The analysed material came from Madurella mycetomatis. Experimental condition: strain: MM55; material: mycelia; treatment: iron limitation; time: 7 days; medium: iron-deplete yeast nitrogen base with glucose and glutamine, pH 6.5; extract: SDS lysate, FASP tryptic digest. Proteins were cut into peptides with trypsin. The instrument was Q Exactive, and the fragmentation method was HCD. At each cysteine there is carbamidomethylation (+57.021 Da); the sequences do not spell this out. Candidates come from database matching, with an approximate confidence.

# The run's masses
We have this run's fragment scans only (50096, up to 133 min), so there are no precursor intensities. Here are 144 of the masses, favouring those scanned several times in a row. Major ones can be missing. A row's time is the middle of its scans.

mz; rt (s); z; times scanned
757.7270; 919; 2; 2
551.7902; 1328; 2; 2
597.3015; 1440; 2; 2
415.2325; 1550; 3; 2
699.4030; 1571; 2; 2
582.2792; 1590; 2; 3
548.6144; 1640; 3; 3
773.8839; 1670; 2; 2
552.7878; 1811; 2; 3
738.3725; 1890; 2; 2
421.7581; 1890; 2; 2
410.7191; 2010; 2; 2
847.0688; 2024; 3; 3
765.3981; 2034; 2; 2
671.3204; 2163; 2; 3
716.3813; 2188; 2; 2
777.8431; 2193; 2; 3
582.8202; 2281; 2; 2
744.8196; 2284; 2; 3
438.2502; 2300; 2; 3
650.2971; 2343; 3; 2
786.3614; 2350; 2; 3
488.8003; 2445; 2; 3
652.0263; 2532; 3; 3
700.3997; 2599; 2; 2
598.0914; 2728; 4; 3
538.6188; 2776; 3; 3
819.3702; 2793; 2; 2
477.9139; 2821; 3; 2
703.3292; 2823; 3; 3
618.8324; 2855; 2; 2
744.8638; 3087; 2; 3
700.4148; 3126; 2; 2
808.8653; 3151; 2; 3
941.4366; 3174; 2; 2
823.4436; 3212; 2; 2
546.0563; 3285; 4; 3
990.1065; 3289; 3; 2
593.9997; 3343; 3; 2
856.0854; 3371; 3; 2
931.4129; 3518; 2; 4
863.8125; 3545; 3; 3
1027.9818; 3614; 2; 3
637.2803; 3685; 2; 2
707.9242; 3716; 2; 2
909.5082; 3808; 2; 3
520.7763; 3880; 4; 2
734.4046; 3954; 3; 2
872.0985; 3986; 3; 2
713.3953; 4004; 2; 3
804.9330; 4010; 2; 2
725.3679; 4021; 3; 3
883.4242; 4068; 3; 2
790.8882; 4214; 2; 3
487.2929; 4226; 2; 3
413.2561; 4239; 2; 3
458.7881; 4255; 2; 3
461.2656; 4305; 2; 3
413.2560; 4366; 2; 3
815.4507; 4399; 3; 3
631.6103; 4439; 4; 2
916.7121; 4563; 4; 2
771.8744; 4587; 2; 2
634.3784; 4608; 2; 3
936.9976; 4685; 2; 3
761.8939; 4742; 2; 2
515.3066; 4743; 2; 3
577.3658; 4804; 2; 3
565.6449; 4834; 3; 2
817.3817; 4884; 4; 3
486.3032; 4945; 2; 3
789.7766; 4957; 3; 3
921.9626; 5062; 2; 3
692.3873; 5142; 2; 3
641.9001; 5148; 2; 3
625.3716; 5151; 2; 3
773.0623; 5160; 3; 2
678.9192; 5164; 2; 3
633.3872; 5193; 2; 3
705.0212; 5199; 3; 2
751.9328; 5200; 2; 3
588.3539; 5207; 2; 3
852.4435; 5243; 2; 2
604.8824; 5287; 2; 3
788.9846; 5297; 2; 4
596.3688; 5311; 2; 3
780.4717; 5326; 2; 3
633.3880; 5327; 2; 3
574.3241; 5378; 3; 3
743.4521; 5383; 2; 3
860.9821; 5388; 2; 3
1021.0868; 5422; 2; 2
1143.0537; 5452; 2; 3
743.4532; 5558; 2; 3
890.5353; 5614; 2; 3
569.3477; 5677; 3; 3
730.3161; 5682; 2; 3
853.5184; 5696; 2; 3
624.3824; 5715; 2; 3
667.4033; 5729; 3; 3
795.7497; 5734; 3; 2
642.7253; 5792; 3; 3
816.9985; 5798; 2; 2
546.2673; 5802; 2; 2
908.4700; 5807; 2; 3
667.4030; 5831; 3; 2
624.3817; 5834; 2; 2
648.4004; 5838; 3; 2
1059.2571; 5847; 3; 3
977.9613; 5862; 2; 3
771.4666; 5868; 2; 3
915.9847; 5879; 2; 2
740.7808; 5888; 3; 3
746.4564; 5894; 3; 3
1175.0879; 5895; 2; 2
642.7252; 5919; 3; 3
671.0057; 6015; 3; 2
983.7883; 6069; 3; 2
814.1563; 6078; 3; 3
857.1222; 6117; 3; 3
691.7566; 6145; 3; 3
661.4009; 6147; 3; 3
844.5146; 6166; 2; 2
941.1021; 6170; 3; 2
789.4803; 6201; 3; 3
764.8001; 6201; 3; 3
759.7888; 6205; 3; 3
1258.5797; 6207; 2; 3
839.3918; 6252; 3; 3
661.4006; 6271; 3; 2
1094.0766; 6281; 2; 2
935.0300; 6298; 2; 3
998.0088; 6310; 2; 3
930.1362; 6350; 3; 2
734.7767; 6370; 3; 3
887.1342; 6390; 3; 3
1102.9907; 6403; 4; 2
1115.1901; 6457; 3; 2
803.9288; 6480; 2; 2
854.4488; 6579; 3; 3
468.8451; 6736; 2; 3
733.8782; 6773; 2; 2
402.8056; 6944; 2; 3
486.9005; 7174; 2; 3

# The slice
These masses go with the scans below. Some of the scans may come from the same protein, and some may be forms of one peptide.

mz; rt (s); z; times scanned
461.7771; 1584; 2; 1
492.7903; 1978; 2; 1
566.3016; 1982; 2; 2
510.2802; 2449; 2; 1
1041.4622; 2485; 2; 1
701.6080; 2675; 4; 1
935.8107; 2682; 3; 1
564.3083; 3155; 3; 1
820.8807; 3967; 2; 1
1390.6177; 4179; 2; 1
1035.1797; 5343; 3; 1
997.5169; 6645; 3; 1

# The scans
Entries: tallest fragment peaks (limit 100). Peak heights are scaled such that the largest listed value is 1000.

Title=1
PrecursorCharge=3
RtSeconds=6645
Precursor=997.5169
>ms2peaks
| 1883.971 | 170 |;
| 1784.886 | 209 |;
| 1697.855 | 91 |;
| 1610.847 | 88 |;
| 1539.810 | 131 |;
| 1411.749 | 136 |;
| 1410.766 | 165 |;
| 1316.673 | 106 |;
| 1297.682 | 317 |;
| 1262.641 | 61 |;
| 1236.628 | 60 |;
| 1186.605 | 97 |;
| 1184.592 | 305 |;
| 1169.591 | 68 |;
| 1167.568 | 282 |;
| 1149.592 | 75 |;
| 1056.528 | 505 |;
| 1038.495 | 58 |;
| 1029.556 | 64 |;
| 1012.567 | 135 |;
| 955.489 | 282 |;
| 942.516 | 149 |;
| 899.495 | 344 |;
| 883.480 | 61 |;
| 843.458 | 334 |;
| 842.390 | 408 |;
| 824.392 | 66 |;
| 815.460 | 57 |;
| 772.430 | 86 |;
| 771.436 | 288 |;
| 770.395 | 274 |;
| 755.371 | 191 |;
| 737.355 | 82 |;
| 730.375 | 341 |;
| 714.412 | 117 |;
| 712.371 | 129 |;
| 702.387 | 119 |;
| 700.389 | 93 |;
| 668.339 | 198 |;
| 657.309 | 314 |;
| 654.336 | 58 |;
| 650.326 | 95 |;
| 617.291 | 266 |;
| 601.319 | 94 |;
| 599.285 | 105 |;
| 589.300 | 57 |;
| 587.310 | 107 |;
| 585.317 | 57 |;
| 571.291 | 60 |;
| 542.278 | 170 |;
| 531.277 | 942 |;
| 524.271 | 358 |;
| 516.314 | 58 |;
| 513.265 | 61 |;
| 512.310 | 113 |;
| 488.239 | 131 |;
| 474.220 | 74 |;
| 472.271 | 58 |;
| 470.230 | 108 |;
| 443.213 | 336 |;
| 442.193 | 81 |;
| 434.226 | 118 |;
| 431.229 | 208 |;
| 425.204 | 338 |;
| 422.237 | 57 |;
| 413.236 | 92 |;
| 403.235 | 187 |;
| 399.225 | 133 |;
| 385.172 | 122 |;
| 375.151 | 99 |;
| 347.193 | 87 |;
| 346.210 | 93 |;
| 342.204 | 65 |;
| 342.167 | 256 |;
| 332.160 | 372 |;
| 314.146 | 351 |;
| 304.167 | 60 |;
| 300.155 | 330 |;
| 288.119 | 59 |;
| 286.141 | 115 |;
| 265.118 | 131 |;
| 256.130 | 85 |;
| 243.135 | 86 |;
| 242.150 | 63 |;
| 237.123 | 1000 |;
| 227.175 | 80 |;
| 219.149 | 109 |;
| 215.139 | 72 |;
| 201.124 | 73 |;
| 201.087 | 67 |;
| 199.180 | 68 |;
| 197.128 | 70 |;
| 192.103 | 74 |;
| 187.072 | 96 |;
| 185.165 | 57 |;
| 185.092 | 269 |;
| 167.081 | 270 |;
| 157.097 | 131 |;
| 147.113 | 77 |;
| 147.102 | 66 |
Possible identities:
1. TYPSFVGELIVSSAELLQTLSSHPSAEK 99%
Protein: Fatty acid synthase subunit beta (MMYC01_208574, A0A175W241)
What each peak is: 147.113: y1; 347.193: y3; 434.226: y4; 531.277: y5; 668.339: y6; 755.371: y7; 842.390: y8; 955.489: y9; 1056.528: y10; 1184.592: y11; 1297.682: y12; 1410.766: y13; 1539.810: y14; 770.395: y14++; 1610.847: y15; 1697.855: y16; 1784.886: y17; 1883.971: y18; 265.118: b2; 513.265: y5-H2O; 650.326: y6-H2O; 737.355: y7-H2O; 824.392: y8-H2O; 1167.568: y11-NH3; 237.123: a2; 256.130: int PSA; 286.141: int VGE; 288.119: int SAE; 300.155: int GEL; 304.167: int FVG; 332.160: int PSF; 375.151: int SSAE; 385.172: int PSAE; 399.225: int VGEL; 431.229: int PSFV; 617.291: int PSFVGE

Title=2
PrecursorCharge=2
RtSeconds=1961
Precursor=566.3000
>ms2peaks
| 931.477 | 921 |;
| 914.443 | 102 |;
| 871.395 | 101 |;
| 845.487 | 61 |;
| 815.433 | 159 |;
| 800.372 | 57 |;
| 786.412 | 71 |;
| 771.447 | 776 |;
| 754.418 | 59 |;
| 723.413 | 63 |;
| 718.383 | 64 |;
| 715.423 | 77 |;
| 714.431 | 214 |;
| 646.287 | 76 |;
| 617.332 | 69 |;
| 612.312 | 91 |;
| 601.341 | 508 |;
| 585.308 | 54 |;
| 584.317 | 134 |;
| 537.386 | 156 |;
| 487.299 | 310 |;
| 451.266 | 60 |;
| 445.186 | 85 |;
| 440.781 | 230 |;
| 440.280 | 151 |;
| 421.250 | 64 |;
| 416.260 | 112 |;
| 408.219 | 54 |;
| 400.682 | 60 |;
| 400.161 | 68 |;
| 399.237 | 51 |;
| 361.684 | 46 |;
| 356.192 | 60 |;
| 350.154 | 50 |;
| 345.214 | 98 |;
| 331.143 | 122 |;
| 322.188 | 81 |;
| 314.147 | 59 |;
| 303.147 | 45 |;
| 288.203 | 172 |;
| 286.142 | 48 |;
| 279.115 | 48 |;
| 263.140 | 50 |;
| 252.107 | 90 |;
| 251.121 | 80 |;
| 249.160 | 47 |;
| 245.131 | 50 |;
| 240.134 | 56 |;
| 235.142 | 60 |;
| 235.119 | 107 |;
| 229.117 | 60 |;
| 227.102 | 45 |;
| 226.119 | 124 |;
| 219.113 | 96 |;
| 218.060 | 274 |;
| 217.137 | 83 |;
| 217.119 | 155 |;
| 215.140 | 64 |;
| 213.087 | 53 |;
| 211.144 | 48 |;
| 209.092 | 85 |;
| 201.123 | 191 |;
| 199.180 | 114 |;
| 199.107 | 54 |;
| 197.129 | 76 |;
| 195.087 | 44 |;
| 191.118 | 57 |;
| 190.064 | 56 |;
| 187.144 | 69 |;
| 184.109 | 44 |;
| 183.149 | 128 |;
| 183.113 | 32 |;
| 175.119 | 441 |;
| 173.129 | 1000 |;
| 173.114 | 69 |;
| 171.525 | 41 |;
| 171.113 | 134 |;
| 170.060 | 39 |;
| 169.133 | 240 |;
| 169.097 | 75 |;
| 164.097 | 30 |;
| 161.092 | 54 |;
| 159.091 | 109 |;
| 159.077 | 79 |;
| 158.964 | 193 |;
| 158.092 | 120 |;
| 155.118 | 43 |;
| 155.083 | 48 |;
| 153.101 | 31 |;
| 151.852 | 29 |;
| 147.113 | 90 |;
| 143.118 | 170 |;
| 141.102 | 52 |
Possible identities:
1. SLCGLNAQLR 99%
Protein: Fatty acid synthase subunit beta (MMYC01_208574, A0A175W241)
What each peak is: 175.119: y1; 288.203: y2; 416.260: y3; 487.299: y4; 601.341: y5; 714.431: y6; 771.447: y7; 931.477: y8; 201.123: b2; 158.092: y1-NH3; 399.237: y3-NH3; 584.317: y5-NH3; 754.418: y7-NH3; 914.443: y8-NH3; 183.113: b2-H2O; 400.161: b4-H2O; 173.129: a2; 143.118: int GL-CO; 171.113: int GL; 190.064: int CG-CO; 218.060: int CG; 314.147: int NAQ; 331.143: int LCG; 356.192: int GLNA; 445.186: int CGLN

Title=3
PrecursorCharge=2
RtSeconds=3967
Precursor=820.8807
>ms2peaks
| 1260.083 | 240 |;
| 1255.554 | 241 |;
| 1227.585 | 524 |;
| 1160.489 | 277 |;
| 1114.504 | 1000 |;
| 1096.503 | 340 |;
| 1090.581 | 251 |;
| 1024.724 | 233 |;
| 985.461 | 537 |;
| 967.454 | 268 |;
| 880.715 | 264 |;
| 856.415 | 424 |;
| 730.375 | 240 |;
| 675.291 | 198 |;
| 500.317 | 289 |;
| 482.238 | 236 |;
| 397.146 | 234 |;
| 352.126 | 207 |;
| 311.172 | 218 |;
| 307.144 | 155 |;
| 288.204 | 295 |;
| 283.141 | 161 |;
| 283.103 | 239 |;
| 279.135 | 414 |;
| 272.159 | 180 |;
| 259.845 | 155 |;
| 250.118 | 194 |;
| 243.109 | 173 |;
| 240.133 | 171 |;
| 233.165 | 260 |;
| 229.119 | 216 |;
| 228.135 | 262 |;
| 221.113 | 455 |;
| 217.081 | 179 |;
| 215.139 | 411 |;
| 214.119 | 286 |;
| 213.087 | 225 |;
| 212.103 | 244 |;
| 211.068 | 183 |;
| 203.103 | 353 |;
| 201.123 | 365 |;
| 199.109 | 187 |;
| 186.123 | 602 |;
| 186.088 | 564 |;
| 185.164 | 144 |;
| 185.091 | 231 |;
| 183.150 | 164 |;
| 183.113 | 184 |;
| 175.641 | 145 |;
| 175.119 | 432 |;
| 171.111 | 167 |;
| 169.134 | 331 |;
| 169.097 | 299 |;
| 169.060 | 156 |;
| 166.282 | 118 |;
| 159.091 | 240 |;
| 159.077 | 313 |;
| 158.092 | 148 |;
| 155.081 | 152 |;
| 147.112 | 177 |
Possible identities:
1. GGQGNIEEYFEELR 98%
Protein: Fatty acid synthase subunit beta (MMYC01_208574, A0A175W241)
What each peak is: 175.119: y1; 288.204: y2; 856.415: y6; 985.461: y7; 1114.504: y8; 1227.585: y9; 243.109: b3; 158.092: y1-NH3; 967.454: y7-H2O; 1096.503: y8-H2O; 283.103: b4-NH3; 397.146: b5-NH3

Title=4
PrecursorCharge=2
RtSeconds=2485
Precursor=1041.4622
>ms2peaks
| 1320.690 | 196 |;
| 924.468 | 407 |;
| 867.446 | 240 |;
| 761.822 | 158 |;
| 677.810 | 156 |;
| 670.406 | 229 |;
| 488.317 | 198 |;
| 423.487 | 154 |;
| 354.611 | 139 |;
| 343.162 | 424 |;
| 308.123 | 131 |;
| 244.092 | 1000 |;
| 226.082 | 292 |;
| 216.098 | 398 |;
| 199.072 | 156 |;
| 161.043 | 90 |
Possible identities:
1. NEVAEGEDDAQGSYEEVLK 90%
Protein: Fatty acid synthase subunit beta (MMYC01_208574, A0A175W241)
What each peak is: 867.446: y7; 924.468: y8; 244.092: b2; 343.162: b3; 226.082: b2-H2O; 216.098: a2; 308.123: int GSY

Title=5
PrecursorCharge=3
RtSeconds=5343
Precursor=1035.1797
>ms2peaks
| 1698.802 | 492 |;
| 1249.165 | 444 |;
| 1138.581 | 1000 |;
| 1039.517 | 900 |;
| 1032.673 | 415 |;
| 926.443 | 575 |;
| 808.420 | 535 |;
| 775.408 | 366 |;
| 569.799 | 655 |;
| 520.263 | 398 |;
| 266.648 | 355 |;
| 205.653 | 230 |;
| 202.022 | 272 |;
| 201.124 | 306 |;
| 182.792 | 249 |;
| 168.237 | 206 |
Possible identities:
1. ISGTTGHSQGIVLAAATAAADSWESFENIAK 60%
Protein: Fatty acid synthase subunit beta (MMYC01_208574, A0A175W241), if the peptide is right
What each peak is: 808.420: y7; 201.124: b2; 1039.517: b11; 520.263: b11++; 1138.581: b12; 569.799: b12++

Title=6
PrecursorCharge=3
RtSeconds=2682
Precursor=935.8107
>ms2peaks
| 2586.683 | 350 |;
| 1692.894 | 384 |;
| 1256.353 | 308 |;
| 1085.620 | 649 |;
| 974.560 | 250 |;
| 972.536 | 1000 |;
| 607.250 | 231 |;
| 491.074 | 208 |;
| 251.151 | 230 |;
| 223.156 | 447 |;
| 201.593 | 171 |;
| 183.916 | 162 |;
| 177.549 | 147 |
Possible identities:
1. HINQTNQYLPEDQHISVSLINSPR via the M+2 peak 60%
Protein: Fatty acid synthase subunit beta (MMYC01_208574, A0A175W241), if the peptide is right
What each peak is: 972.536: y9; 1085.620: y10; 251.151: b2; 223.156: a2; 607.250: int PEDQH

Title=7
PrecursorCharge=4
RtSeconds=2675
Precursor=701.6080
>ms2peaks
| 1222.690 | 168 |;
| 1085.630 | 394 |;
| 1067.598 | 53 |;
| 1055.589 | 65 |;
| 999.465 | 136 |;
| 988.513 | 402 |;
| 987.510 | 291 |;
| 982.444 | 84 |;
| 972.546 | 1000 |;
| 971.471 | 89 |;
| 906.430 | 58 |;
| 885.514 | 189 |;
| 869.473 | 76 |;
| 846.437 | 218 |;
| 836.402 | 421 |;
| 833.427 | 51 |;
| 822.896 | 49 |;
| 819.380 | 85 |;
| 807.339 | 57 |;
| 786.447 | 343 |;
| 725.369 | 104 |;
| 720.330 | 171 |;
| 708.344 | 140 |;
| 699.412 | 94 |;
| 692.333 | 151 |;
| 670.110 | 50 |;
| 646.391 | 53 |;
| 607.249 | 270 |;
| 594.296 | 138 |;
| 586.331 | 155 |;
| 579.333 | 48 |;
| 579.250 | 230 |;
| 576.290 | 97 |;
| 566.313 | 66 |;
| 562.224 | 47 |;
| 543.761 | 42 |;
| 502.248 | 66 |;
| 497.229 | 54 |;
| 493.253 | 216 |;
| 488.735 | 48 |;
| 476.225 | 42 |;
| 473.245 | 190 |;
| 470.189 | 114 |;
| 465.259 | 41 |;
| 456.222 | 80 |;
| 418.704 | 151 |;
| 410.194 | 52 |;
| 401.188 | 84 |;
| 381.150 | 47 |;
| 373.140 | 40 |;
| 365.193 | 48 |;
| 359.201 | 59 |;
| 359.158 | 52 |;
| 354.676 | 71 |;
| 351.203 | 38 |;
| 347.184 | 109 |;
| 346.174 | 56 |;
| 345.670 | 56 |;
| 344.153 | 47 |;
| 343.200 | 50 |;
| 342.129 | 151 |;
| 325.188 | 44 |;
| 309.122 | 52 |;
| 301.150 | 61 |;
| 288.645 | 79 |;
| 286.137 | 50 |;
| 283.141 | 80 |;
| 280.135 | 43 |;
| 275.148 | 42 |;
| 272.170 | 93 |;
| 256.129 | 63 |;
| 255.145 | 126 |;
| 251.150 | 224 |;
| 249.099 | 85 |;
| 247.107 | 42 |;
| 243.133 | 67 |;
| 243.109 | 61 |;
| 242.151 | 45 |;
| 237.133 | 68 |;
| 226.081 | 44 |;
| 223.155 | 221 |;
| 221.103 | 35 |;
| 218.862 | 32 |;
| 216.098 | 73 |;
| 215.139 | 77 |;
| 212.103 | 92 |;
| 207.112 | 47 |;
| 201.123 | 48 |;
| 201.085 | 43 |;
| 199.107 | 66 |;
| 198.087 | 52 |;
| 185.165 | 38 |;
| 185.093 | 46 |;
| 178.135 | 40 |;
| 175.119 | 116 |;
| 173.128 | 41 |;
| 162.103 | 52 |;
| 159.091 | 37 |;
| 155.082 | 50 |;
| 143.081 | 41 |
Possible identities:
1. HINQTNQYLPEDQHISVSLINSPR 99%
Protein: Fatty acid synthase subunit beta (MMYC01_208574, A0A175W241)
What each peak is: 175.119: y1; 272.170: y2; 359.201: y3; 473.245: y4; 586.331: y5; 699.412: y6; 786.447: y7; 885.514: y8; 972.546: y9; 1085.630: y10; 1222.690: y11; 846.437: y15++; 251.150: b2; 365.193: b3; 493.253: b4; 594.296: b5; 708.344: b6; 354.676: b6++; 836.402: b7; 418.704: b7++; 999.465: b8; 255.145: y2-NH3; 456.222: y4-NH3; 347.184: b3-H2O; 476.225: b4-NH3; 576.290: b5-H2O; 288.645: b5-H2O++; 345.670: b6-H2O++; 819.380: b7-NH3; 410.194: b7-NH3++; 982.444: b8-NH3; 223.155: a2; 465.259: a4; 971.471: a8; 173.128: int IS-CO; 185.093: int SP; 198.087: int TN-H2O; 201.123: int IS; 216.098: int TN; 243.109: int NQ; 342.129: int PED; 381.150: int DQH; 470.189: int PEDQ; 607.249: int PEDQH; 720.330: int PEDQHI

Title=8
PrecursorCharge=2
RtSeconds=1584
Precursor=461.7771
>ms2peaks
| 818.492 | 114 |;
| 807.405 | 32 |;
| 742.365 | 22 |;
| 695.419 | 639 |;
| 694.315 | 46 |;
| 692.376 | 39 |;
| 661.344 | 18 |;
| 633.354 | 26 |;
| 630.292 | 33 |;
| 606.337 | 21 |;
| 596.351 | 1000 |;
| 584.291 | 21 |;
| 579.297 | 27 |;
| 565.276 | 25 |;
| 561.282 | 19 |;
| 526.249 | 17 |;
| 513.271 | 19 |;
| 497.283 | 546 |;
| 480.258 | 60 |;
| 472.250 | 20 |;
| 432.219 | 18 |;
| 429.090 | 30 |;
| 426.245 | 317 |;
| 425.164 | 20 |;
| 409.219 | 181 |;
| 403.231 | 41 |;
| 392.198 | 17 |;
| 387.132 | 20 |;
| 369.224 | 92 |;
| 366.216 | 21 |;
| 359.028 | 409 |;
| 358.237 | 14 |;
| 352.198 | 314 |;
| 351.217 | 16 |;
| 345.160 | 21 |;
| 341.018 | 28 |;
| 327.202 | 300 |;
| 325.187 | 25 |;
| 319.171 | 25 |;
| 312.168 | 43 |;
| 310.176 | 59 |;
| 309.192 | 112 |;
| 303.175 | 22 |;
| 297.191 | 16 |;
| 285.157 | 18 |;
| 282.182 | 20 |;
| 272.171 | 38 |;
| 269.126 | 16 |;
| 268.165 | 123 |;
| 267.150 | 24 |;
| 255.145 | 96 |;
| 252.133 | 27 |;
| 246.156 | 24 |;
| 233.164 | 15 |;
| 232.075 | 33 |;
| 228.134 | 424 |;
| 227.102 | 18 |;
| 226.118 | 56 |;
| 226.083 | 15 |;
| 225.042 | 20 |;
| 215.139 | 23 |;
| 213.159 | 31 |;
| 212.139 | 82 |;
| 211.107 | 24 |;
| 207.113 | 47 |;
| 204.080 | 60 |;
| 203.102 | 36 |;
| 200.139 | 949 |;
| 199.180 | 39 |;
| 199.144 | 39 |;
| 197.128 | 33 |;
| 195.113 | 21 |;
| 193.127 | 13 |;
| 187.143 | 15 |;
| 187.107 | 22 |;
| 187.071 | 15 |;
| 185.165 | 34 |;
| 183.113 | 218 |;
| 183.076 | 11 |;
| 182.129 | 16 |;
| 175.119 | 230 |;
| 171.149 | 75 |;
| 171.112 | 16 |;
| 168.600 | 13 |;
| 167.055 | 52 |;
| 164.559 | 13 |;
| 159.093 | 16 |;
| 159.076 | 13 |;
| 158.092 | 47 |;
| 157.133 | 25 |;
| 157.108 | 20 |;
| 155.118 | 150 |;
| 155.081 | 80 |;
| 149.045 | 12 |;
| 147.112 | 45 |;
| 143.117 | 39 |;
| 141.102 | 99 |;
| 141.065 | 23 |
Possible identities:
1. NLVVAGPPR 99%
Protein: Fatty acid synthase subunit beta (MMYC01_208574, A0A175W241)
What each peak is: 175.119: y1; 272.171: y2; 369.224: y3; 426.245: y4; 497.283: y5; 596.351: y6; 695.419: y7; 228.134: b2; 327.202: b3; 157.108: y1-H2O; 158.092: y1-NH3; 255.145: y2-NH3; 351.217: y3-H2O; 352.198: y3-NH3; 409.219: y4-NH3; 480.258: y5-NH3; 211.107: b2-NH3; 309.192: b3-H2O; 310.176: b3-NH3; 200.139: a2; 143.117: int VA-CO; 155.081: int GP; 171.112: int VA; 171.149: int VV-CO; 185.165: int LV-CO; 195.113: int PP; 199.144: int VV; 213.159: int LV; 226.118: int AGP; 252.133: int GPP; 325.187: int VAGP

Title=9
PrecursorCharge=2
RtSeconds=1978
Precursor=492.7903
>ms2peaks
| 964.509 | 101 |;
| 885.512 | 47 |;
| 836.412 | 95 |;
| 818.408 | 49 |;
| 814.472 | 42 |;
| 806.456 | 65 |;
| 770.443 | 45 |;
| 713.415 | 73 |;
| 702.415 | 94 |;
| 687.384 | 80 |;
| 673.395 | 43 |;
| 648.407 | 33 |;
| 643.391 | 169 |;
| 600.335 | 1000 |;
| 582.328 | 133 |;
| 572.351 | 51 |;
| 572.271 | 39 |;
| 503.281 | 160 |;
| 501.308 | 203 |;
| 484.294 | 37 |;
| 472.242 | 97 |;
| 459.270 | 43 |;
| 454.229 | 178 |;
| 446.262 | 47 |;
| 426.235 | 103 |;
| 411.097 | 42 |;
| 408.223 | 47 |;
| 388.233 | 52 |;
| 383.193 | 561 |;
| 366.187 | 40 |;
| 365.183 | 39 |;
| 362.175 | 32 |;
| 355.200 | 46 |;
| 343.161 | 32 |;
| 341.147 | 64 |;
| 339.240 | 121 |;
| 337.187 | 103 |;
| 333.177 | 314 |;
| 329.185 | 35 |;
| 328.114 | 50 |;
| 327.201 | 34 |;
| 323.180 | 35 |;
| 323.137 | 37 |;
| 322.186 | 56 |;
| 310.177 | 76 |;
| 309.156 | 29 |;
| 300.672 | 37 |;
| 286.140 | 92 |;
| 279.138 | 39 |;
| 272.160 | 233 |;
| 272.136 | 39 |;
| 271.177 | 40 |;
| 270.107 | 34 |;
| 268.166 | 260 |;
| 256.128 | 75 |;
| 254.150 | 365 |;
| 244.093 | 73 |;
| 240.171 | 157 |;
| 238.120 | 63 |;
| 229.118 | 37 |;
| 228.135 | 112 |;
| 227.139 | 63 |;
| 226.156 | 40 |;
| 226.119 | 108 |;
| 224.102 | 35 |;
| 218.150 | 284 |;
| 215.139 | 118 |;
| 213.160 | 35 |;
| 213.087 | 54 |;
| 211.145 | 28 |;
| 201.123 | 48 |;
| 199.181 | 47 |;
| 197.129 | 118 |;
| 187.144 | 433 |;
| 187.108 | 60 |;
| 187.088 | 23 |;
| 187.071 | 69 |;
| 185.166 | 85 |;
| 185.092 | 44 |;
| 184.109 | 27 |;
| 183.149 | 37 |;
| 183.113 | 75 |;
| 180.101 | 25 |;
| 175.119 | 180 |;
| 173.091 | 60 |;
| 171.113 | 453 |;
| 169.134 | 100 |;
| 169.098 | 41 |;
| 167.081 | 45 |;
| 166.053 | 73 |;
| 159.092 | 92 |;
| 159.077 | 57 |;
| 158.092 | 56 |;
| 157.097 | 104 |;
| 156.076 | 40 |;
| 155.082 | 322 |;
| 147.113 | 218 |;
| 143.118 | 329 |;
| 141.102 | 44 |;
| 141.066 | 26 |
Possible identities:
1. VATLPGIDAK 99%
Protein: Fatty acid synthase subunit beta (MMYC01_208574, A0A175W241)
What each peak is: 147.113: y1; 218.150: y2; 333.177: y3; 446.262: y4; 503.281: y5; 600.335: y6; 300.672: y6++; 713.415: y7; 814.472: y8; 885.512: y9; 171.113: b2; 272.160: b3; 201.123: y2-NH3; 582.328: y6-H2O; 254.150: b3-H2O; 143.118: a2; 268.166: int LPG; 286.140: int GID; 383.193: int PGID; 454.229: int PGIDA

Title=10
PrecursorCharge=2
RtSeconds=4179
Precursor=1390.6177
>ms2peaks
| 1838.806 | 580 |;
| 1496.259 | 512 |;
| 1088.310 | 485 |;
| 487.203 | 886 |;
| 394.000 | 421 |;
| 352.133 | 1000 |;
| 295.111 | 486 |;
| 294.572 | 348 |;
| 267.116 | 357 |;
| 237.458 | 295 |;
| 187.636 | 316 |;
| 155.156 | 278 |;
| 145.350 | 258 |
Possible identities:
1. YMGYIANEVAEGEDDAQGSYEEVLK 60%
Protein: Fatty acid synthase subunit beta (MMYC01_208574, A0A175W241), if the peptide is right
What each peak is: 1838.806: y17; 295.111: b2; 352.133: b3; 267.116: a2

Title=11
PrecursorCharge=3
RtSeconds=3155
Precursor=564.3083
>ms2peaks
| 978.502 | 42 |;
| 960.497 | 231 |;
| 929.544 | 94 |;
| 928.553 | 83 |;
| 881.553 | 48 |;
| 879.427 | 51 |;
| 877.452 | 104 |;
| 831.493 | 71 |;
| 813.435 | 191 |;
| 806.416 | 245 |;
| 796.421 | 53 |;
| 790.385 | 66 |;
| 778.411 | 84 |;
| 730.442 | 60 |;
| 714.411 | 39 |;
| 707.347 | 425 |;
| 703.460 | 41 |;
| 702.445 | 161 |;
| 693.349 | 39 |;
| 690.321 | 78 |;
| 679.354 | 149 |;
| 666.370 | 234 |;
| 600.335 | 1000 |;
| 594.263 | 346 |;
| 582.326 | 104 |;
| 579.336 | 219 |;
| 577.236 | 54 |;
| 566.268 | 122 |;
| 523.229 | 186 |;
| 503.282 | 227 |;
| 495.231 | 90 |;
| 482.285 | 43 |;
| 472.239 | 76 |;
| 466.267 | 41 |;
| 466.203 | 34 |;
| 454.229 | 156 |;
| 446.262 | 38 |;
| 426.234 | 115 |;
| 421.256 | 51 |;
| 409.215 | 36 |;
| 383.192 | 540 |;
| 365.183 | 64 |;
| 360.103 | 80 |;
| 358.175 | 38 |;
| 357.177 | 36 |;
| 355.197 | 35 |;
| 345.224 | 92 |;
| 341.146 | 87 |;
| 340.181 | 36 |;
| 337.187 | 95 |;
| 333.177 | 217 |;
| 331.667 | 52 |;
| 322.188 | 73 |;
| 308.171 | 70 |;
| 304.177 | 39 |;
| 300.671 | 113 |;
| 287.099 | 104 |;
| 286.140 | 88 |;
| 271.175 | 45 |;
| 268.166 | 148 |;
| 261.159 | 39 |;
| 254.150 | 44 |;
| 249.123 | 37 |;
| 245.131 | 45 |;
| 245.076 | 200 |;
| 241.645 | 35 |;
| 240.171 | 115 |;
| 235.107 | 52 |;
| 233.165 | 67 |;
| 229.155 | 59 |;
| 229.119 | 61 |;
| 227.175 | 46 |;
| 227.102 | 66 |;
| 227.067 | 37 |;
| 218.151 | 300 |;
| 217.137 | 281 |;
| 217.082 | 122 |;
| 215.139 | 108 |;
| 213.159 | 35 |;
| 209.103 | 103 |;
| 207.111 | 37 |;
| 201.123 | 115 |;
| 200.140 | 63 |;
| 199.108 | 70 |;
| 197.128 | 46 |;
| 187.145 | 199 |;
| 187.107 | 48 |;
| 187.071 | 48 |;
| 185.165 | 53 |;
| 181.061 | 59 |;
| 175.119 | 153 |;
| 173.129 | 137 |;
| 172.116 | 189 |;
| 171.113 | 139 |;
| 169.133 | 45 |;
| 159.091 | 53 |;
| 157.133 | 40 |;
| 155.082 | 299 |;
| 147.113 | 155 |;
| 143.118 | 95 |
Relative to scan 9, this peptide measures about 706.34 Da heavier. Recurring here: scan 9's y1, y2, y3, y4, y5, y6 and y6++. Moved by the same mass: scan 9's b2 to 877.452 (b9 here), b3 to 978.502 (b10 here).
Possible identities:
1. GNDVHALVATLPGIDAK 99%
Protein: Fatty acid synthase subunit beta (MMYC01_208574, A0A175W241)
What each peak is: 147.113: y1; 218.151: y2; 333.177: y3; 446.262: y4; 503.282: y5; 600.335: y6; 300.671: y6++; 287.099: b3; 523.229: b5; 594.263: b6; 707.347: b7; 806.416: b8; 877.452: b9; 978.502: b10; 200.140: y2-H2O; 201.123: y2-NH3; 582.326: y6-H2O; 577.236: b6-NH3; 690.321: b7-NH3; 960.497: b10-H2O; 495.231: a5; 566.268: a6; 679.354: a7; 268.166: int LPG; 286.140: int GID; 308.171: int VHA; 322.188: int HAL; 357.177: int GIDA; 383.192: int PGID; 421.256: int VHAL; 454.229: int PGIDA; 466.203: int NDVH
Looks chimeric with: MLDEDEFFSPHGIR (3+, m/z 564.93): 175.119: y1; 245.131: b2; 345.224: y3; 482.285: y4; 579.336: y5; 666.370: y6; 813.435: y7

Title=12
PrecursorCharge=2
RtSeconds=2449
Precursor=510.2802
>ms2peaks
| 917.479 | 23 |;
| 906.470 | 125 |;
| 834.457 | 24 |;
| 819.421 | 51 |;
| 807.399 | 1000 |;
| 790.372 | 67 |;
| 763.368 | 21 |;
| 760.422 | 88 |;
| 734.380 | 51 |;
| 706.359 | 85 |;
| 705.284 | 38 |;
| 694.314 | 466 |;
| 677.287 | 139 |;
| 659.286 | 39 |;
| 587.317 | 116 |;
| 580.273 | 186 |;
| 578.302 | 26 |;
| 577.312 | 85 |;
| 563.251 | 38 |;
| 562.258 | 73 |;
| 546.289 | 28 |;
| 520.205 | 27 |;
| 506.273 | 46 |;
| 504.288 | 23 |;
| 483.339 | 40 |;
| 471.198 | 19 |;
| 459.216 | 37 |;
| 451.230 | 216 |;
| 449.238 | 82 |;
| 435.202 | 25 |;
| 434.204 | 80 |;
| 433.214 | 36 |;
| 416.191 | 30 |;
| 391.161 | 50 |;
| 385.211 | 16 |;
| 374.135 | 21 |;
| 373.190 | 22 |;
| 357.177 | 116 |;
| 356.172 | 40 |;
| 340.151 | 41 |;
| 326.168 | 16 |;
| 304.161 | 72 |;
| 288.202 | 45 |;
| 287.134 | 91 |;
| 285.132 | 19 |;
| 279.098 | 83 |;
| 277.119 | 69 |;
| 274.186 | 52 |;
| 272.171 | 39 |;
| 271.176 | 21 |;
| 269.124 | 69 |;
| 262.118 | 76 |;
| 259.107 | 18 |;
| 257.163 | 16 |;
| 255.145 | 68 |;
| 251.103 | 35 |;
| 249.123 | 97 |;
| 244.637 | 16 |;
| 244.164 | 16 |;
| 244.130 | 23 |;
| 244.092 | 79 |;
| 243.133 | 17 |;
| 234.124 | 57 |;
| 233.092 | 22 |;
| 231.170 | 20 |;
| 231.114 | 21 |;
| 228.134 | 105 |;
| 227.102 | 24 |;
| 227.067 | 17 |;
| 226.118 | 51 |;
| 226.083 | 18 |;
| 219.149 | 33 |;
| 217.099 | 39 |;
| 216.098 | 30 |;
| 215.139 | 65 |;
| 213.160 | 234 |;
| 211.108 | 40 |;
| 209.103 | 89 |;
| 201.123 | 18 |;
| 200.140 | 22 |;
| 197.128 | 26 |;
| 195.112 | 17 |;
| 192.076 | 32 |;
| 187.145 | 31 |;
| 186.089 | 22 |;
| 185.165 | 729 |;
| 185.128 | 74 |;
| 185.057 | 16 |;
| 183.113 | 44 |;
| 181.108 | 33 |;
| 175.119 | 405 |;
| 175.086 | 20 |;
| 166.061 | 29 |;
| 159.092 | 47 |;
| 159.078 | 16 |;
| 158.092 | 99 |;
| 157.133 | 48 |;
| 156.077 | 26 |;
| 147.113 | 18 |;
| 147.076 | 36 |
Possible identities:
1. LVLNEFER 99%
Protein: Fatty acid synthase subunit beta (MMYC01_208574, A0A175W241)
What each peak is: 175.119: y1; 304.161: y2; 451.230: y3; 580.273: y4; 694.314: y5; 807.399: y6; 906.470: y7; 213.160: b2; 158.092: y1-NH3; 287.134: y2-NH3; 434.204: y3-NH3; 562.258: y4-H2O; 563.251: y4-NH3; 677.287: y5-NH3; 790.372: y6-NH3; 185.165: a2; 200.140: int LN-CO; 216.098: int NE-CO; 226.083: int NE-H2O; 228.134: int LN; 244.092: int NE; 249.123: int EF-CO; 259.107: int EF-H2O; 277.119: int EF; 357.177: int LNE; 391.161: int NEF; 520.205: int NEFE

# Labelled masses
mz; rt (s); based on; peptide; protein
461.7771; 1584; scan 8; NLVVAGPPR; Fatty acid synthase subunit beta (A0A175W241)
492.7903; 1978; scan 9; VATLPGIDAK; Fatty acid synthase subunit beta (A0A175W241)
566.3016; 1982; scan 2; SLCGLNAQLR; Fatty acid synthase subunit beta (A0A175W241)
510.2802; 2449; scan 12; LVLNEFER; Fatty acid synthase subunit beta (A0A175W241)
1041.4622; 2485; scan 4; NEVAEGEDDAQGSYEEVLK; Fatty acid synthase subunit beta (A0A175W241)
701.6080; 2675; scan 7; HINQTNQYLPEDQHISVSLINSPR; Fatty acid synthase subunit beta (A0A175W241)
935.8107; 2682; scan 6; HINQTNQYLPEDQHISVSLINSPR via the M+2 peak (uncertain); Fatty acid synthase subunit beta (A0A175W241), if the peptide is right
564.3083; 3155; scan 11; GNDVHALVATLPGIDAK; Fatty acid synthase subunit beta (A0A175W241)
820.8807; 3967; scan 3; GGQGNIEEYFEELR; Fatty acid synthase subunit beta (A0A175W241)
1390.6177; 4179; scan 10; YMGYIANEVAEGEDDAQGSYEEVLK (uncertain); Fatty acid synthase subunit beta (A0A175W241), if the peptide is right
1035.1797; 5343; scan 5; ISGTTGHSQGIVLAAATAAADSWESFENIAK (uncertain); Fatty acid synthase subunit beta (A0A175W241), if the peptide is right
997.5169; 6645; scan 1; TYPSFVGELIVSSAELLQTLSSHPSAEK; Fatty acid synthase subunit beta (A0A175W241)

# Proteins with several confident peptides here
- Scans 1, 2, 3, 4, 7, 8, 9, 11 and 12: 9 peptides of Fatty acid synthase subunit beta (MMYC01_208574, A0A175W241). These scans cover residues 85-111, 116-132, 174-187, 192-219 and 364-406 of its 2123 residues. Scans 5, 6 and 10 may belong here too.